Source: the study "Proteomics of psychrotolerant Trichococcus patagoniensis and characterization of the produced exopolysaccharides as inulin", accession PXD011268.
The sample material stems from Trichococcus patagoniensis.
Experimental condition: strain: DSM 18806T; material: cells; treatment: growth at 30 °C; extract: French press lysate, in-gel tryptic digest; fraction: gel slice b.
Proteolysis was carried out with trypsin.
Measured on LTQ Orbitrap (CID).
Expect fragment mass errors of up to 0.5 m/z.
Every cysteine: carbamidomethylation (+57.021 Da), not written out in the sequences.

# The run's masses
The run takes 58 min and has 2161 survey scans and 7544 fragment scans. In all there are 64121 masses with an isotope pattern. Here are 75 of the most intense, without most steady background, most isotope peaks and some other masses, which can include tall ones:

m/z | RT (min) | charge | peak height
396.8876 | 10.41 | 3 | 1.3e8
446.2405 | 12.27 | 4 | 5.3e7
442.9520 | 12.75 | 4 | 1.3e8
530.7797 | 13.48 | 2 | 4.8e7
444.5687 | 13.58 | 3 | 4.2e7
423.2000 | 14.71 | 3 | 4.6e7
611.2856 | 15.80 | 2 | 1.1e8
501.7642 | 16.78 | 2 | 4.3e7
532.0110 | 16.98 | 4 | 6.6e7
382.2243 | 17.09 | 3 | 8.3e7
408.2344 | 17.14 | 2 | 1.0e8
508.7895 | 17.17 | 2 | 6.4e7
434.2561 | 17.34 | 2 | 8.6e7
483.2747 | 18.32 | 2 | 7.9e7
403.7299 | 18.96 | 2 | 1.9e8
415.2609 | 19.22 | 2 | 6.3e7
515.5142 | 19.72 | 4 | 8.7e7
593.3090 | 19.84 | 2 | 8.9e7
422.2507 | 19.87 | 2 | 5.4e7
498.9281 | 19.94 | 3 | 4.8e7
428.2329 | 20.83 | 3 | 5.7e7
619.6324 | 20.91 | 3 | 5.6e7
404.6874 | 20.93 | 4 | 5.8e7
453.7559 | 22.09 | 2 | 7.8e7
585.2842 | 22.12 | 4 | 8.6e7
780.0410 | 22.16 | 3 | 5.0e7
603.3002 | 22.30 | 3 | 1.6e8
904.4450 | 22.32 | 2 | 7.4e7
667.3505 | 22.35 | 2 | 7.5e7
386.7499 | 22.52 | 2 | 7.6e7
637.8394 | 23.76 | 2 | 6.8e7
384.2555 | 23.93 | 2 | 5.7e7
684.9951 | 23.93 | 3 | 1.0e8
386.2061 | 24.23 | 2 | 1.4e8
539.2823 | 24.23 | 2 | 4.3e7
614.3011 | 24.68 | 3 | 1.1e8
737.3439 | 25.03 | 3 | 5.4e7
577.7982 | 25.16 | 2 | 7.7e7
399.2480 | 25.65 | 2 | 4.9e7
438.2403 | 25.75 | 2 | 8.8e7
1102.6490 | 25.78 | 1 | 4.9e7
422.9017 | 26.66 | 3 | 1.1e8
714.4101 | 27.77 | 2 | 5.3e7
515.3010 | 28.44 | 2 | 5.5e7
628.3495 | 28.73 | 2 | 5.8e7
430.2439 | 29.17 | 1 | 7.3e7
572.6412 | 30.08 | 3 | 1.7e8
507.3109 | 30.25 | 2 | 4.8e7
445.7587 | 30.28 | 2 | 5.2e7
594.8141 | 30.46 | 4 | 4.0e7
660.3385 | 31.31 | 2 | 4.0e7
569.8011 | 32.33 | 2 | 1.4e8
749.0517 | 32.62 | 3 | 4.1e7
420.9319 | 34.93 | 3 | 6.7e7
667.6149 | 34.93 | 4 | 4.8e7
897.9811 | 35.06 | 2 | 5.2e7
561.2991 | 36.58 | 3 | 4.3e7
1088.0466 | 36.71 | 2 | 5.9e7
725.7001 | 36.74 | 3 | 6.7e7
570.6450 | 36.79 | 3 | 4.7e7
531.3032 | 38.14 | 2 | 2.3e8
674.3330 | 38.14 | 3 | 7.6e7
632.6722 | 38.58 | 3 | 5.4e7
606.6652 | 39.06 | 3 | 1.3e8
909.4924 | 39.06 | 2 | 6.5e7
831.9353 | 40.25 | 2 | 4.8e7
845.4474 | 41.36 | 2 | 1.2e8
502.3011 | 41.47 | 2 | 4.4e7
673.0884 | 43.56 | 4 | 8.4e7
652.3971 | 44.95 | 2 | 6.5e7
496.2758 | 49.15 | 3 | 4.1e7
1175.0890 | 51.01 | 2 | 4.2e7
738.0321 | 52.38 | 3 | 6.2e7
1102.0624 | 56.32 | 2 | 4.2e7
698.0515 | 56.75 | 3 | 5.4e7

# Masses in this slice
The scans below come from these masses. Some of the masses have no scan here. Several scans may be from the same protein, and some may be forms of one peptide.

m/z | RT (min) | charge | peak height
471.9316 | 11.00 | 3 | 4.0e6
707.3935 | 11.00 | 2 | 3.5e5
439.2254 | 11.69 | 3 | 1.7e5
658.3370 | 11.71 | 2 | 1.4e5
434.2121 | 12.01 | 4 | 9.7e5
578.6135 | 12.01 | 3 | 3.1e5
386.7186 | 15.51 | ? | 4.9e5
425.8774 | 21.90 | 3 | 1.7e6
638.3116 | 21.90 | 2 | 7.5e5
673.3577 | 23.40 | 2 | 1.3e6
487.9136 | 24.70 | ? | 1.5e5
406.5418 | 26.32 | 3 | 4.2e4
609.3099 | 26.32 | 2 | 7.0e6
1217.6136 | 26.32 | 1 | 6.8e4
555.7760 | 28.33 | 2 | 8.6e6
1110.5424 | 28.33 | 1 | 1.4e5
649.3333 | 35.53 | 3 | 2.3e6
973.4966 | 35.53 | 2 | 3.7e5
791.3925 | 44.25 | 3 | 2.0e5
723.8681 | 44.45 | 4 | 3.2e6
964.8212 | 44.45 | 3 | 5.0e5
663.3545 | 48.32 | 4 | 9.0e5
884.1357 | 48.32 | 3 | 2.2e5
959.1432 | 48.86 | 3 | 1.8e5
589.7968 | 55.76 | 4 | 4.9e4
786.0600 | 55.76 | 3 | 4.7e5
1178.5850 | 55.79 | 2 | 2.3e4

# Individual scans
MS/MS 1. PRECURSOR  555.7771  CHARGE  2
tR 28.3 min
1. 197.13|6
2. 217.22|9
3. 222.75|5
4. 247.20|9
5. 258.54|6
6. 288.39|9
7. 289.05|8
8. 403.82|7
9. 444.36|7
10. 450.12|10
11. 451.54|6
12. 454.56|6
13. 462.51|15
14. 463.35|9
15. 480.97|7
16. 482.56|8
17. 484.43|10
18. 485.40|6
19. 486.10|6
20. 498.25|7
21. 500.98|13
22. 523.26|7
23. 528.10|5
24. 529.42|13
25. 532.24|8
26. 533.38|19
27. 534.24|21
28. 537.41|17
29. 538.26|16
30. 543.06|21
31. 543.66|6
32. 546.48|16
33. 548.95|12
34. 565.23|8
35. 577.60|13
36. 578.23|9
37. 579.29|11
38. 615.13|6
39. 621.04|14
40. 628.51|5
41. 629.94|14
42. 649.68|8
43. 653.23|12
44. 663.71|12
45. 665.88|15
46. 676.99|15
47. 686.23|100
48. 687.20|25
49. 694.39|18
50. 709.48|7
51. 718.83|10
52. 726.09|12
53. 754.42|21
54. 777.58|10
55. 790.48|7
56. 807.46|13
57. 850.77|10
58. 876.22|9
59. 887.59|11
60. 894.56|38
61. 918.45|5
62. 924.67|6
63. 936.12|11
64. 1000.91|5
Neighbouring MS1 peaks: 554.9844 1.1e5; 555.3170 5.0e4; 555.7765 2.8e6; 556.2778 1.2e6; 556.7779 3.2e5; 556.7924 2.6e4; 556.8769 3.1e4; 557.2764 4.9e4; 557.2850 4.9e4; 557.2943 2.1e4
Proposed peptide: SESLENYIR
Conf.: 99%
From: Ribonuclease Y (rny, A0A2T5ILG4)
Annotated peaks: [(288.39, "y2"), (451.54, "y3"), (565.23, "y4"), (694.39, "y5"), (807.46, "y6"), (894.56, "y7"), (217.22, "b2"), (790.48, "y6-NH3"), (918.45, "b8-H2O")]

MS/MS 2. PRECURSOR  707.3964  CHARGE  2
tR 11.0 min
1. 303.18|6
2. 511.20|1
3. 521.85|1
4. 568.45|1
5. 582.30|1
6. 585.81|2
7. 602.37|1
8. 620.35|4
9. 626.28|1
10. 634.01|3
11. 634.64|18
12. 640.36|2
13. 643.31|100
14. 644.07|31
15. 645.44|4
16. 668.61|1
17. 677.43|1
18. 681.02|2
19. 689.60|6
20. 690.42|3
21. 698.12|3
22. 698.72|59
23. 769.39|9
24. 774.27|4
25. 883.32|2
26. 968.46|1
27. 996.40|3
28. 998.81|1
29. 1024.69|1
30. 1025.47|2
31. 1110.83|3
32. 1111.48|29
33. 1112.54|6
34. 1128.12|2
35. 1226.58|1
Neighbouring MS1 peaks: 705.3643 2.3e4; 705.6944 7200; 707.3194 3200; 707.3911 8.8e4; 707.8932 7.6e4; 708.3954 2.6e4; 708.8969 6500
Proposed peptide: LIQREENLDRK
Conf.: 99%
From: Ribonuclease Y (rny, A0A2T5ILG4)
Annotated peaks: [(303.18, "y2"), (645.44, "y5"), (774.27, "y6"), (640.36, "b5"), (769.39, "b6"), (883.32, "b7"), (996.40, "b8"), (1111.48, "b9"), (634.64, "b10++"), (698.72, "precursor-H2O++"), (1112.54, "b9 M+1")]

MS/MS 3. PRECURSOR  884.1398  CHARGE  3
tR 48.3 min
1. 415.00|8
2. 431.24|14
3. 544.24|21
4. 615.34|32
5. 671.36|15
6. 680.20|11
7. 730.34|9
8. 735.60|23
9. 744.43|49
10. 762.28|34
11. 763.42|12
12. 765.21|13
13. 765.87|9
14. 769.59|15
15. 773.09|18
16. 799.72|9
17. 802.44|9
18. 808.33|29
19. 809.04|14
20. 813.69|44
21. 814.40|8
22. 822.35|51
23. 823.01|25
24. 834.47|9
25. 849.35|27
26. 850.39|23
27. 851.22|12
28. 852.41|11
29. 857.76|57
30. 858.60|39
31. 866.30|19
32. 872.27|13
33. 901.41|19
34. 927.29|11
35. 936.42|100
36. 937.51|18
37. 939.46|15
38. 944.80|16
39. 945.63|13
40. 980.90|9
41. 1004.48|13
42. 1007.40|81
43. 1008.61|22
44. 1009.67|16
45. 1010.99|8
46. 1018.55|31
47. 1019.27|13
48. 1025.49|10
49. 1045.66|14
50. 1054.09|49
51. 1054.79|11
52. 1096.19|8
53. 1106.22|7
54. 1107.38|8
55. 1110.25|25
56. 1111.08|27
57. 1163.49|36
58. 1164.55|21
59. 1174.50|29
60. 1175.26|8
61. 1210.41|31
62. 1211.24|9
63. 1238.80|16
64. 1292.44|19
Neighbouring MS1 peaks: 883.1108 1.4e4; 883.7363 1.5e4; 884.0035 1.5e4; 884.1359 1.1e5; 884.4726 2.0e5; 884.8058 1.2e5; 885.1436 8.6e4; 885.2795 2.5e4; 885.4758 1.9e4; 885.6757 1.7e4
Proposed peptide: RLEKLEGIANSFEGVASSFAIQAGR
Conf.: 99%
From: Ribonuclease Y (rny, A0A2T5ILG4)
Annotated peaks: [(431.24, "y4"), (544.24, "y5"), (615.34, "y6"), (762.28, "y7"), (849.35, "y8"), (936.42, "y9"), (1007.40, "y10"), (1163.49, "y12"), (1292.44, "y13"), (939.46, "b8"), (744.43, "b13++"), (773.09, "b14++"), (822.35, "b15++"), (857.76, "b16++"), (901.41, "b17++"), (1018.55, "b19++"), (1054.09, "b20++"), (1174.50, "b22++"), (1210.41, "b23++"), (808.33, "b7-H2O"), (1107.38, "b10-NH3"), (814.40, "b15-NH3++"), (1238.80, "b24++ or y24-H2O++"), (763.42, "y7 M+1"), (937.51, "y9 M+1"), (1164.55, "y12 M+1")]

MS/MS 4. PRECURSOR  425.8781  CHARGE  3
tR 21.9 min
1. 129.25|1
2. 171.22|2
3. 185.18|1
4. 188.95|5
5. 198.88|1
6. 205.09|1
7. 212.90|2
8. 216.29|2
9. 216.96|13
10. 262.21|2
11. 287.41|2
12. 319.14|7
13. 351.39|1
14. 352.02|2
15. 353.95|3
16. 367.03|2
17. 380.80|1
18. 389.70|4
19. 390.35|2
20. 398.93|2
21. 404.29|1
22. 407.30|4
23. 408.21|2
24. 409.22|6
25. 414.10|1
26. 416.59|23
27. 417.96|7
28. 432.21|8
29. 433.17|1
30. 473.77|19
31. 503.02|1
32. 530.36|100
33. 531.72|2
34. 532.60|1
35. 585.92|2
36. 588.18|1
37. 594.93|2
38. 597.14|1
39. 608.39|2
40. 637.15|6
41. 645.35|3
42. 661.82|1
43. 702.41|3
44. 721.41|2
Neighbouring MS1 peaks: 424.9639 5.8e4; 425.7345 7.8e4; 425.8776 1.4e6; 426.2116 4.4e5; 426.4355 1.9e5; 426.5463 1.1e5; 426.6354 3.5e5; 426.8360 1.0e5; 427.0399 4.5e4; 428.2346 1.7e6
Proposed peptide: SEIEDELRER
Conf.: 99%
From: Ribonuclease Y (rny, A0A2T5ILG4)
Annotated peaks: [(702.41, "y5"), (473.77, "y7++"), (530.36, "y8++"), (353.95, "y8+++"), (594.93, "y9++"), (216.96, "b2"), (188.95, "a2")]

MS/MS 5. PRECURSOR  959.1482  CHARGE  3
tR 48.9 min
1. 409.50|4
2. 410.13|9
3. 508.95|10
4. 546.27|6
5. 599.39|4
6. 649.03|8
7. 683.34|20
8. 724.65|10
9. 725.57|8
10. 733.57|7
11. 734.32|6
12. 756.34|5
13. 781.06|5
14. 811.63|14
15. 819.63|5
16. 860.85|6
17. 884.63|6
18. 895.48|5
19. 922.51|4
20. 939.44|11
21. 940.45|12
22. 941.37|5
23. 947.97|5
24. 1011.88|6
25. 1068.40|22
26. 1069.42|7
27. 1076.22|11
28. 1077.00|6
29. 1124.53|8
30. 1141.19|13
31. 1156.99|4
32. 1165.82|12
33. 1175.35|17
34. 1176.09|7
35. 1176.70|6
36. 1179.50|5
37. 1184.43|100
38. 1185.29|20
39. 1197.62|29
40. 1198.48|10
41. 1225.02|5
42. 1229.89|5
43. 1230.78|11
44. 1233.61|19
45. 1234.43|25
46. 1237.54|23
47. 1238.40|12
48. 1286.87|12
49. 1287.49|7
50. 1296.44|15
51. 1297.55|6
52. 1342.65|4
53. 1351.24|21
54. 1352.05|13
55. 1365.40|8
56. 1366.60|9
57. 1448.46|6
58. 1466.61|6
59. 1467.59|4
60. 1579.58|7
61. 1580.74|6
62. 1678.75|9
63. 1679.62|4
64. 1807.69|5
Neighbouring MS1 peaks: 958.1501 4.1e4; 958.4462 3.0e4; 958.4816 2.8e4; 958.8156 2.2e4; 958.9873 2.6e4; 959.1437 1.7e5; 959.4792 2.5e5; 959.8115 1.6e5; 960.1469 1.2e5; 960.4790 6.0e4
Proposed peptide: [Gln->pyro-Glu]-QNALVSEENRIQTLVEEQQHELER
Conf.: 99%
From: Ribonuclease Y (rny, A0A2T5ILG4)
Annotated peaks: [(546.27, "y4"), (683.34, "y5"), (939.44, "y7"), (1068.40, "y8"), (1197.62, "y9"), (599.39, "y9++"), (1296.44, "y10"), (649.03, "y10++"), (1076.22, "y17++"), (1184.43, "y19++"), (1233.61, "y20++"), (410.13, "b4"), (1124.53, "b10"), (1237.54, "b11"), (1466.61, "b13"), (1579.58, "b14"), (1678.75, "b15"), (1807.69, "b16"), (1165.82, "b20++"), (1286.87, "b22++"), (1351.24, "b23++"), (1179.50, "y9-H2O"), (940.45, "a9"), (1175.35, "y19-H2O++ or y19-NH3++"), (1069.42, "y8 M+1"), (1198.48, "y9 M+1"), (1238.40, "b11 M+1"), (1297.55, "y10 M+1"), (1467.59, "b13 M+1"), (1580.74, "b14 M+1"), (1679.62, "b15 M+1")]

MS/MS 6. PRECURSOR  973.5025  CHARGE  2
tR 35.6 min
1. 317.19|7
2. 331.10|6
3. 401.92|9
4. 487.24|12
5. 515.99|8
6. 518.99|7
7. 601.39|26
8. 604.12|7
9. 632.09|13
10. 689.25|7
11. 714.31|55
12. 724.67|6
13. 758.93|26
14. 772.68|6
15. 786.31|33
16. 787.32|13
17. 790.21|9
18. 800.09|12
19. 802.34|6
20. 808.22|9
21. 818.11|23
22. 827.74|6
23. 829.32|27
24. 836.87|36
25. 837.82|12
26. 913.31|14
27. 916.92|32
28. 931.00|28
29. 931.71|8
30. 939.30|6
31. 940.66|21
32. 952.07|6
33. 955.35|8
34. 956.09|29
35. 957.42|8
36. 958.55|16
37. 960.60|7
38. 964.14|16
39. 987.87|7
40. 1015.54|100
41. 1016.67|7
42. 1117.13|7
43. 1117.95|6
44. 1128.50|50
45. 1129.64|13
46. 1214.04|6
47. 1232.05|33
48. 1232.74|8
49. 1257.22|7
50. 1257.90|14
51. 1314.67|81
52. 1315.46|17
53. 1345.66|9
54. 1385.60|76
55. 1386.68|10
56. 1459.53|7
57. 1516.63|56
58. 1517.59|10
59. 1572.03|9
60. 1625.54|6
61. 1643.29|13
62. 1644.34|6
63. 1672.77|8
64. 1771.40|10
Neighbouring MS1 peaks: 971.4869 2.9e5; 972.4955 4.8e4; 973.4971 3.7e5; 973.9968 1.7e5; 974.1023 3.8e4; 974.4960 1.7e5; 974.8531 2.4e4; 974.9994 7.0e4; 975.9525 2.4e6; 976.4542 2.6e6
Proposed peptide: LCGVMAGELGEDINLAKR
Conf.: 99%
From: Ribonuclease Y (rny, A0A2T5ILG4)
Annotated peaks: [(487.24, "y4"), (601.39, "y5"), (714.31, "y6"), (829.32, "y7"), (958.55, "y8"), (1015.54, "y9"), (1128.50, "y10"), (1314.67, "y12"), (1385.60, "y13"), (1516.63, "y14"), (758.93, "y14++"), (808.22, "y15++"), (1672.77, "y16"), (836.87, "y16++"), (916.92, "y17++"), (331.10, "b3"), (632.09, "b6"), (689.25, "b7"), (818.11, "b8"), (1117.13, "b11"), (1345.66, "b13"), (1459.53, "b14"), (800.09, "b8-H2O"), (913.31, "b9-H2O"), (1625.54, "b16-H2O"), (401.92, "a4"), (604.12, "a6"), (790.21, "a8"), (964.14, "precursor-H2O++"), (1016.67, "y9 M+1"), (1117.95, "b11 M+1"), (1129.64, "y10 M+1"), (1386.68, "y13 M+1"), (1517.59, "y14 M+1")]

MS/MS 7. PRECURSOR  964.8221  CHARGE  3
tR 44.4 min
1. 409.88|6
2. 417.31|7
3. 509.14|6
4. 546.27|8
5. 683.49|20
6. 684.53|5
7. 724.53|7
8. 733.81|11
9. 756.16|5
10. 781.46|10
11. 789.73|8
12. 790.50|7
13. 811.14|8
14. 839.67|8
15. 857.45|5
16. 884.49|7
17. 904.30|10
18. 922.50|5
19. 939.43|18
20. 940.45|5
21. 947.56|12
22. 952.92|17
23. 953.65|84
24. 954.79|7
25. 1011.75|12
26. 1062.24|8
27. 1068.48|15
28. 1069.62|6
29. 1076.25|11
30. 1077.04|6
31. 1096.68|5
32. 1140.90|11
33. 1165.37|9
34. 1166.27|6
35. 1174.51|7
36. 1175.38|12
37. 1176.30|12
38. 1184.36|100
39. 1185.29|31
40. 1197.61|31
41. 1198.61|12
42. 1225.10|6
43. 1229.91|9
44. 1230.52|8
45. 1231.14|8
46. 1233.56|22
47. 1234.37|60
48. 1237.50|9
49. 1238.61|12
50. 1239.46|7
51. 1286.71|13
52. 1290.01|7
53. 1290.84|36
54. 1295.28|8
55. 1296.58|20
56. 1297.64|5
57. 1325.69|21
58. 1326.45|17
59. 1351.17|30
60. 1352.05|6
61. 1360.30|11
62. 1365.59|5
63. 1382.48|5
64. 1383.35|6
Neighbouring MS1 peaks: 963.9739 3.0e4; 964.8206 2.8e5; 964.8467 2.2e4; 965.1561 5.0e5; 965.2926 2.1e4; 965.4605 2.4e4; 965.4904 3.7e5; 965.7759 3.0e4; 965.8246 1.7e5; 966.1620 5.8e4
Against scan 5, the neutral mass is about 17.02 Da heavier. Recurring here: that scan's y4, y7, y8, y9, y10, y17++, y19++ and y20++. Shifted by that mass, divided by the ion's charge: that scan's b22++ to 1295.28.
Proposed peptide: QNALVSEENRIQTLVEEQQHELER
Conf.: 99%
From: Ribonuclease Y (rny, A0A2T5ILG4)
Annotated peaks: [(417.31, "y3"), (546.27, "y4"), (939.43, "y7"), (1068.48, "y8"), (1197.61, "y9"), (1296.58, "y10"), (1011.75, "y16++"), (1076.25, "y17++"), (1140.90, "y18++"), (1184.36, "y19++"), (1233.56, "y20++"), (1325.69, "y22++"), (1238.61, "b21++"), (1295.28, "b22++"), (1237.50, "b11-NH3"), (1096.68, "b19-H2O++"), (733.81, "b13-NH3++ or b13-H2O++"), (789.73, "y19+++ or b14-H2O++"), (940.45, "y7 M+1"), (1069.62, "y8 M+1"), (1198.61, "y9 M+1"), (1297.64, "y10 M+1")]

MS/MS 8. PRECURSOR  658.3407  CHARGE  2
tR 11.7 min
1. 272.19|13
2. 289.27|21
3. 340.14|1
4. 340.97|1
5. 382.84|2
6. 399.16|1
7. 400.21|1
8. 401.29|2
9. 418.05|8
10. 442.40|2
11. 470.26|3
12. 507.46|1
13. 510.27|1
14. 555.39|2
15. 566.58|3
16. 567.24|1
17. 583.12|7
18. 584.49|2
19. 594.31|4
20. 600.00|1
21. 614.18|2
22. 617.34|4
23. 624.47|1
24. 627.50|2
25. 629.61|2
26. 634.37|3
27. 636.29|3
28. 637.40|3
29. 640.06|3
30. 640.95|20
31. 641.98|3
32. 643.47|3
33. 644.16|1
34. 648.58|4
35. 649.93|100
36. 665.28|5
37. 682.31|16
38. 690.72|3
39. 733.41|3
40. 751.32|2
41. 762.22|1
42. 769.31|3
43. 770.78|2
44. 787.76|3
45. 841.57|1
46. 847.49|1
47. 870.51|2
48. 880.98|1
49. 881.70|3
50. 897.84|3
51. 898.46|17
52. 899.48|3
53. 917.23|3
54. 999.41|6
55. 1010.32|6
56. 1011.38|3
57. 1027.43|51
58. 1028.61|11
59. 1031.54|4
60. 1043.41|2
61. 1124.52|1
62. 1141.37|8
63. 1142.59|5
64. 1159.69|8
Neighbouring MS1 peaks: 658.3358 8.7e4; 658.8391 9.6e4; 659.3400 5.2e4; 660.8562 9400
Proposed peptide: RQNALVSEENR
Conf.: 99%
From: Ribonuclease Y (rny, A0A2T5ILG4)
Annotated peaks: [(289.27, "y2"), (418.05, "y3"), (634.37, "y5"), (733.41, "y6"), (1031.54, "y9"), (1159.69, "y10"), (470.26, "b4"), (583.12, "b5"), (682.31, "b6"), (769.31, "b7"), (898.46, "b8"), (1027.43, "b9"), (272.19, "y2-NH3"), (665.28, "b6-NH3"), (1010.32, "b9-NH3"), (999.41, "a9"), (1011.38, "b9-NH3 M+1"), (1028.61, "b9 M+1")]

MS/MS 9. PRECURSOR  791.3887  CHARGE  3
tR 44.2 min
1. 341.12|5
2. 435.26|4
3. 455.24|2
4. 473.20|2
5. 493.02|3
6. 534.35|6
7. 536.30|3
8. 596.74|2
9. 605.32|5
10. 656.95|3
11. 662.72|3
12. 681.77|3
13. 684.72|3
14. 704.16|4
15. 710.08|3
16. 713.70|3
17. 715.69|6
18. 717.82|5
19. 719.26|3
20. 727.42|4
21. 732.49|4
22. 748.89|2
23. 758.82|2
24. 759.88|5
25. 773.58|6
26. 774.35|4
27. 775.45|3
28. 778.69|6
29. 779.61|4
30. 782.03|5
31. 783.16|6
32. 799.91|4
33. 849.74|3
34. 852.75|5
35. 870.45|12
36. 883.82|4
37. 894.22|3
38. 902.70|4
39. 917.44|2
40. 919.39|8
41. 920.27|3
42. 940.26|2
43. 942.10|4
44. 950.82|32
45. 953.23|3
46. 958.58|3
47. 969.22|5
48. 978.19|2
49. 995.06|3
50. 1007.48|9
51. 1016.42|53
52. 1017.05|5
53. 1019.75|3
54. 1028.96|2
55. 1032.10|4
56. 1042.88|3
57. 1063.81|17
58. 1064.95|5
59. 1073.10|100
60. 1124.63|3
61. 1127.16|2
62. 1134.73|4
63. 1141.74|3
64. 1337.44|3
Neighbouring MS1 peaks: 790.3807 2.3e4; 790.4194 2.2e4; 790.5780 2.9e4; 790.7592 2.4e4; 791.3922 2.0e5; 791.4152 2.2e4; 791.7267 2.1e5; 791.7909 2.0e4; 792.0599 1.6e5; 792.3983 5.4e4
Proposed peptide: NIIMDETENQLSHEIAVM[Oxidation]IR
Conf.: 99%
From: Ribonuclease Y (rny, A0A2T5ILG4)
Annotated peaks: [(435.26, "y3"), (534.35, "y4"), (605.32, "y5"), (656.95, "y11++"), (950.82, "y16++"), (1016.42, "y17++"), (1073.10, "y18++"), (341.12, "b3"), (1007.48, "y17-H2O++"), (1063.81, "y18-H2O++"), (455.24, "b4-NH3")]

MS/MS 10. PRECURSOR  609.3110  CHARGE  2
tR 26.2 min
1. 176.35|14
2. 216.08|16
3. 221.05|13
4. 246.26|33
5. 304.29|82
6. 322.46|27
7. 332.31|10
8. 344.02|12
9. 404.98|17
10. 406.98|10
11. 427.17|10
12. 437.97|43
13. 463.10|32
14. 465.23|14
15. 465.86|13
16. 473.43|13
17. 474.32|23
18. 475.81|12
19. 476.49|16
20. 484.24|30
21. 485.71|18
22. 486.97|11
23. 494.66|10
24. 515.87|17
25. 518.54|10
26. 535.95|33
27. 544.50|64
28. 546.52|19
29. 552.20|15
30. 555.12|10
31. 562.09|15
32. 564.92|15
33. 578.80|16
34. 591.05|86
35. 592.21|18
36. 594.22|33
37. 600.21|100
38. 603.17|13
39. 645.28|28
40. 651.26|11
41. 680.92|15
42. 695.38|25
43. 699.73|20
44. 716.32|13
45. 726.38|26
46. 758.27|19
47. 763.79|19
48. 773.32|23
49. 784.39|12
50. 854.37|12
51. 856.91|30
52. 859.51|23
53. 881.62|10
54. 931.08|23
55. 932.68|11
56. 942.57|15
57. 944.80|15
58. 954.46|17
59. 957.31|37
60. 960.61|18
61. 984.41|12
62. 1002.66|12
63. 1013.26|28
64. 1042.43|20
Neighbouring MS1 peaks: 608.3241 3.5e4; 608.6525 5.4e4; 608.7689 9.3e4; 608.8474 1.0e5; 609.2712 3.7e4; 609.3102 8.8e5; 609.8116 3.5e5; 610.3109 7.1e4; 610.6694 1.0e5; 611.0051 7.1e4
Proposed peptide: NTASQILEDAR
Conf.: 98%
From: Ribonuclease Y (rny, A0A2T5ILG4)
Annotated peaks: [(246.26, "y2"), (603.17, "y5"), (716.32, "y6"), (1002.66, "y9"), (216.08, "b2"), (484.24, "b5-H2O"), (954.46, "b9-H2O"), (600.21, "precursor-H2O++")]

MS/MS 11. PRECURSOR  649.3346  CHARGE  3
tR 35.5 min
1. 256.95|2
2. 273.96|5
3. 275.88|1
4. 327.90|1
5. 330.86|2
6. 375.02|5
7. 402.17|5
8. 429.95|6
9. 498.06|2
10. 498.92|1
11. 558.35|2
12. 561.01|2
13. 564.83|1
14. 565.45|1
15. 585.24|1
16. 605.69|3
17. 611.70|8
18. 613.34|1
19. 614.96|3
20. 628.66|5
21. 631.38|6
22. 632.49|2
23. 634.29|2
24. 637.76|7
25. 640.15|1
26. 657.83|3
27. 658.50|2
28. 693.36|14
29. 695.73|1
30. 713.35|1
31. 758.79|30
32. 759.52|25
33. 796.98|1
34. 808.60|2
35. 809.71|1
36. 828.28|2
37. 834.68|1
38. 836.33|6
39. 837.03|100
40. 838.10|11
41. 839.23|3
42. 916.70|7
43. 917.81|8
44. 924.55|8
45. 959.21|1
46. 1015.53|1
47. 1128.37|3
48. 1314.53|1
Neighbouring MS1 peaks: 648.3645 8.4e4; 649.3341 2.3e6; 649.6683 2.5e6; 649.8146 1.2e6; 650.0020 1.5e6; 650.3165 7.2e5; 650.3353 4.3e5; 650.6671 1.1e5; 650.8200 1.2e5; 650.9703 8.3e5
The same neutral mass as scan 6, in a different charge state and at about the same time. The peaks in common include scan 6's b3, y10, y12, y14++, y15++, y16++ and y17++.
Proposed peptide: LCGVMAGELGEDINLAKR
Conf.: 90%
From: Ribonuclease Y (rny, A0A2T5ILG4)
Annotated peaks: [(1128.37, "y10"), (1314.53, "y12"), (657.83, "y12++"), (693.36, "y13++"), (758.79, "y14++"), (808.60, "y15++"), (837.03, "y16++"), (916.70, "y17++"), (611.70, "y17+++"), (273.96, "b2"), (330.86, "b3"), (429.95, "b4"), (561.01, "b5")]

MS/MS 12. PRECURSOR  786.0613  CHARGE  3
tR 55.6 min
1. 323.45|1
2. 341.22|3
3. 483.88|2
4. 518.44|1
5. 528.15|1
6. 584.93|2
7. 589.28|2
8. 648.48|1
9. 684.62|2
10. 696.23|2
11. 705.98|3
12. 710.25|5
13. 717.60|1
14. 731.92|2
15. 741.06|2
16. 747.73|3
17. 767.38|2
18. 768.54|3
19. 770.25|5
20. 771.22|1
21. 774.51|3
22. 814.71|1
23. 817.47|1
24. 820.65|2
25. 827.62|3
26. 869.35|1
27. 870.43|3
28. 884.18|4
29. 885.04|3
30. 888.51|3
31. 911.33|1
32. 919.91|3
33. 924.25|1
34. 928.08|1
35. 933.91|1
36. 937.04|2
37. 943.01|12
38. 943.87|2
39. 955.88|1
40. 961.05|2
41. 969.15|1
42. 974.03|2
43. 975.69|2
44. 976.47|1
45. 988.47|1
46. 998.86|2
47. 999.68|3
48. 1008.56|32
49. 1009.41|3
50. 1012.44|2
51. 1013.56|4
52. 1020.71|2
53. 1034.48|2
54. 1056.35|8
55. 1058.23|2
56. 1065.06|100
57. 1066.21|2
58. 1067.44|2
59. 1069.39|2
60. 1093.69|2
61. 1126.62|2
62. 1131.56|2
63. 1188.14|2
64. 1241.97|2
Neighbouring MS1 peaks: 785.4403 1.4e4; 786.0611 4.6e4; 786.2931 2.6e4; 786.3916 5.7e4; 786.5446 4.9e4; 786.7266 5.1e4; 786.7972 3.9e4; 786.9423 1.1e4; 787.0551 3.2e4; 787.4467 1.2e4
Compared with scan 9, this peptide measures about 15.98 Da lighter. The peaks in common include that scan's b3. Moved by the same mass, divided by the ion's charge: scan 9's y5 to 589.28, y16++ to 943.01, y17++ to 1008.56, y18++ to 1065.06.
Proposed peptide: NIIMDETENQLSHEIAVMIR
Conf.: 99%
From: Ribonuclease Y (rny, A0A2T5ILG4)
Annotated peaks: [(589.28, "y5"), (705.98, "y12++"), (943.01, "y16++"), (1008.56, "y17++"), (1065.06, "y18++"), (341.22, "b3"), (919.91, "b16++")]

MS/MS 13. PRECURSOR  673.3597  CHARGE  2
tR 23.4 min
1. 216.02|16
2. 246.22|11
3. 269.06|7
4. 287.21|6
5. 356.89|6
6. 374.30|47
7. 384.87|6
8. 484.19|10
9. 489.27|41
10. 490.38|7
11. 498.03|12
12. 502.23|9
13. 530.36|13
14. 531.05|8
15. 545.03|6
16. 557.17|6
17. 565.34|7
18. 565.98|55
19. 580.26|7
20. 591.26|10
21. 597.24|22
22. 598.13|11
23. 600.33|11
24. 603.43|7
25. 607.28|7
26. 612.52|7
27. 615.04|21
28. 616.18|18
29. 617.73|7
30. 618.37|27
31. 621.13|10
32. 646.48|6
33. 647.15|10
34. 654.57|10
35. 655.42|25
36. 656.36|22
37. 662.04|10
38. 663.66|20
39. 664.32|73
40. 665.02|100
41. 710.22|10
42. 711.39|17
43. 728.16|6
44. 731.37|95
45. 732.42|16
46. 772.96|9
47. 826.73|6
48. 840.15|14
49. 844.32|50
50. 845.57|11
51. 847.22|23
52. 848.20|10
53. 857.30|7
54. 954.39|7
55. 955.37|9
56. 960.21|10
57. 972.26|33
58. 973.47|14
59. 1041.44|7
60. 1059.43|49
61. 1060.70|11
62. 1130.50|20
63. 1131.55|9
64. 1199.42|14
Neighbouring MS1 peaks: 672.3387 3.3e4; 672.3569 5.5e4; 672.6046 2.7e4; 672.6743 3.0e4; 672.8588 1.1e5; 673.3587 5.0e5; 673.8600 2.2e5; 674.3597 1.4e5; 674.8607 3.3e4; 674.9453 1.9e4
Relative to scan 10, the neutral mass is about 128.10 Da heavier. The peaks in common include scan 10's b2. Moved by the same mass: scan 10's y5 to 731.37 (y6 here), y6 to 844.32 (y7 here), y9 to 1130.50 (y10 here).
Proposed peptide: NTASQILEDARK
Conf.: 99%
From: Ribonuclease Y (rny, A0A2T5ILG4)
Annotated peaks: [(489.27, "y4"), (618.37, "y5"), (731.37, "y6"), (844.32, "y7"), (1059.43, "y9"), (530.36, "y9++"), (1130.50, "y10"), (565.98, "y10++"), (216.02, "b2"), (287.21, "b3"), (502.23, "b5"), (615.04, "b6"), (728.16, "b7"), (857.30, "b8"), (1199.42, "b11"), (1041.44, "y9-H2O"), (607.28, "y11-H2O++"), (269.06, "b3-H2O"), (484.19, "b5-H2O"), (597.24, "b6-H2O"), (710.22, "b7-H2O"), (711.39, "b7-NH3"), (840.15, "b8-NH3"), (374.30, "y3 or b4"), (600.33, "b11++ or y5-H2O"), (955.37, "b9-NH3 or y8-NH3"), (972.26, "y8 or b9"), (664.32, "precursor-H2O++"), (490.38, "y4 M+1"), (732.42, "y6 M+1"), (1131.55, "y10 M+1")]

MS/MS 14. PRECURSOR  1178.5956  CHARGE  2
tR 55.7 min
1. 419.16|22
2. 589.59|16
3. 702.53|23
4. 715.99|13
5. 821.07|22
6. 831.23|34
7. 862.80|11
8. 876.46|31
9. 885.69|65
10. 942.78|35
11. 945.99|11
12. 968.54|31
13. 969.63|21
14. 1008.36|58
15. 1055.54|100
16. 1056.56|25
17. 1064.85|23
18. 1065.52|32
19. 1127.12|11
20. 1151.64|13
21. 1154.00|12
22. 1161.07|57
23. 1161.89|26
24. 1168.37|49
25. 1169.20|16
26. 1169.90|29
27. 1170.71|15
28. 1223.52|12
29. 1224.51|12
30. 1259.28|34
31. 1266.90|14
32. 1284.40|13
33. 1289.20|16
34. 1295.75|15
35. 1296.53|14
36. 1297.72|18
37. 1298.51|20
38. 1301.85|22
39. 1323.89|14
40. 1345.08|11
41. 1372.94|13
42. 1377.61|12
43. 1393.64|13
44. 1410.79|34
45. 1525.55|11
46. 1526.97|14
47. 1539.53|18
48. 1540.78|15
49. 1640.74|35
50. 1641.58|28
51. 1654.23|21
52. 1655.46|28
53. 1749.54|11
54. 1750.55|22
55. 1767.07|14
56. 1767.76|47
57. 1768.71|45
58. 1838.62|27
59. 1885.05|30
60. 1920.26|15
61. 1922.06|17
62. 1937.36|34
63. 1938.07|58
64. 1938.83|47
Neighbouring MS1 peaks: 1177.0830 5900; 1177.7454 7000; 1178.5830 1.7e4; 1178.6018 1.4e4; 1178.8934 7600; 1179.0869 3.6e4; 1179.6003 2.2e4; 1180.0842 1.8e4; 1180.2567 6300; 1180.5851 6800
The same neutral mass as scan 12, at another charge and at about the same time. Shared peaks include that scan's y16++, y17++ and y18++.
Proposed peptide: NIIMDETENQLSHEIAVMIR
Conf.: 99%
From: Ribonuclease Y (rny, A0A2T5ILG4)
Annotated peaks: [(419.16, "y3"), (702.53, "y6"), (831.23, "y7"), (968.54, "y8"), (1055.54, "y9"), (1168.37, "y10"), (1410.79, "y12"), (1539.53, "y13"), (1640.74, "y14"), (821.07, "y14++"), (885.69, "y15++"), (1885.05, "y16"), (942.78, "y16++"), (1008.36, "y17++"), (1065.52, "y18++"), (1525.55, "b13"), (1767.76, "b15"), (1838.62, "b16"), (1938.07, "b17"), (1151.64, "y10-NH3"), (1393.64, "y12-NH3"), (1284.40, "b11-NH3"), (969.63, "y8 M+1"), (1056.56, "y9 M+1"), (1169.20, "y10 M+1"), (1641.58, "y14 M+1"), (1768.71, "b15 M+1")]

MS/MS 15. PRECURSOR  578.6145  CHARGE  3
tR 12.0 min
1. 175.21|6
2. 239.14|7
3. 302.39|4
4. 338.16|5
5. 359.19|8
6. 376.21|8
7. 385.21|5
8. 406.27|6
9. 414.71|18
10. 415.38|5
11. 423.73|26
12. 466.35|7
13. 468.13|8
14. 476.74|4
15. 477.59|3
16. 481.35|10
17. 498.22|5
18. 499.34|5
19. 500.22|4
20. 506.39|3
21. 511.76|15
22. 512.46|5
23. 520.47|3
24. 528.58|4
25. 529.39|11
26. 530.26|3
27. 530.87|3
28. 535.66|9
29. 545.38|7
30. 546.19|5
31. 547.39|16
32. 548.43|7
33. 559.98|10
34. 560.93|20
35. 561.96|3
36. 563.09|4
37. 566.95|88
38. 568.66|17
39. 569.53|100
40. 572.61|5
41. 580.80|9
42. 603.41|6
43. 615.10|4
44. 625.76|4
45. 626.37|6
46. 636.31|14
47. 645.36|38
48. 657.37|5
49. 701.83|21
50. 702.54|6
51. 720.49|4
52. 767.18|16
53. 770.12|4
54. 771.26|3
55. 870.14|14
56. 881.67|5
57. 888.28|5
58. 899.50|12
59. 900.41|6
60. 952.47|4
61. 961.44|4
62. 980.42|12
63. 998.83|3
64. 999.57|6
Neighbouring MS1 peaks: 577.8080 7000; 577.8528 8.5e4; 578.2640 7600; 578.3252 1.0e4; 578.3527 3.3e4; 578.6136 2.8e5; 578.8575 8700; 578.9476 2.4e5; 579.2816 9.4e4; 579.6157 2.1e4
Proposed peptide: EAMLEAKDENHKYR
Conf.: 99%
From: Ribonuclease Y (rny, A0A2T5ILG4)
Annotated peaks: [(175.21, "y1"), (338.16, "y2"), (466.35, "y3"), (603.41, "y4"), (359.19, "y5++"), (961.44, "y7"), (481.35, "y7++"), (545.38, "y8++"), (580.80, "y9++"), (701.83, "y11++"), (767.18, "y12++"), (535.66, "y13+++"), (888.28, "b8"), (636.31, "y10-H2O++"), (423.73, "y6++ or b11+++"), (645.36, "b6 or y10++")]

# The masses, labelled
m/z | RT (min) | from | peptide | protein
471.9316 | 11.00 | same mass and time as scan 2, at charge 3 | LIQREENLDRK | rny
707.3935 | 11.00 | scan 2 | LIQREENLDRK | rny
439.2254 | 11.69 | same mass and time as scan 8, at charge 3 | RQNALVSEENR | rny
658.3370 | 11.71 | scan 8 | RQNALVSEENR | rny
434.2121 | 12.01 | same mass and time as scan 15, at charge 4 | EAMLEAKDENHKYR | rny
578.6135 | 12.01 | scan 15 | EAMLEAKDENHKYR | rny
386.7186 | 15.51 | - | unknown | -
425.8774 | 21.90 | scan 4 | SEIEDELRER | rny
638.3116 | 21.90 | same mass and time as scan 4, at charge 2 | SEIEDELRER | rny
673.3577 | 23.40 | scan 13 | NTASQILEDARK | rny
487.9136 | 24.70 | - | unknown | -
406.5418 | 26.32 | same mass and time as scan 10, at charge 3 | NTASQILEDAR | rny
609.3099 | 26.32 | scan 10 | NTASQILEDAR | rny
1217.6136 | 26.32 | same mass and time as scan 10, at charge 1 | NTASQILEDAR | rny
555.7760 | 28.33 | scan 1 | SESLENYIR | rny
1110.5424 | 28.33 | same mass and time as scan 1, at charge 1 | SESLENYIR | rny
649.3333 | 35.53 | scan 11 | LCGVMAGELGEDINLAKR | rny
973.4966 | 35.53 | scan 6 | LCGVMAGELGEDINLAKR | rny
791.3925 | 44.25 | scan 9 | NIIMDETENQLSHEIAVM[Oxidation]IR | rny
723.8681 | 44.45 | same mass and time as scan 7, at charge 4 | QNALVSEENRIQTLVEEQQHELER | rny
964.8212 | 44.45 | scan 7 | QNALVSEENRIQTLVEEQQHELER | rny
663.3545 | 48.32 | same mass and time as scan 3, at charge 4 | RLEKLEGIANSFEGVASSFAIQAGR | rny
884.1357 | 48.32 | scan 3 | RLEKLEGIANSFEGVASSFAIQAGR | rny
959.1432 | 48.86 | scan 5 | [Gln->pyro-Glu]-QNALVSEENRIQTLVEEQQHELER | rny
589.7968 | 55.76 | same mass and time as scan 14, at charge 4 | NIIMDETENQLSHEIAVMIR | rny
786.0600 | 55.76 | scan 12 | NIIMDETENQLSHEIAVMIR | rny
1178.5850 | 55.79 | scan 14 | NIIMDETENQLSHEIAVMIR | rny

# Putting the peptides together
- Scans 1, 2, 3, 4, 5, 6, 7, 8, 9, 10, 11, 12, 13, 14 and 15: 11 peptides of Ribonuclease Y (rny, A0A2T5ILG4). These scans cover residues 37-48, 56-79, 90-100, 121-145, 156-175, 345-362 and 434-467 of its 519 residues.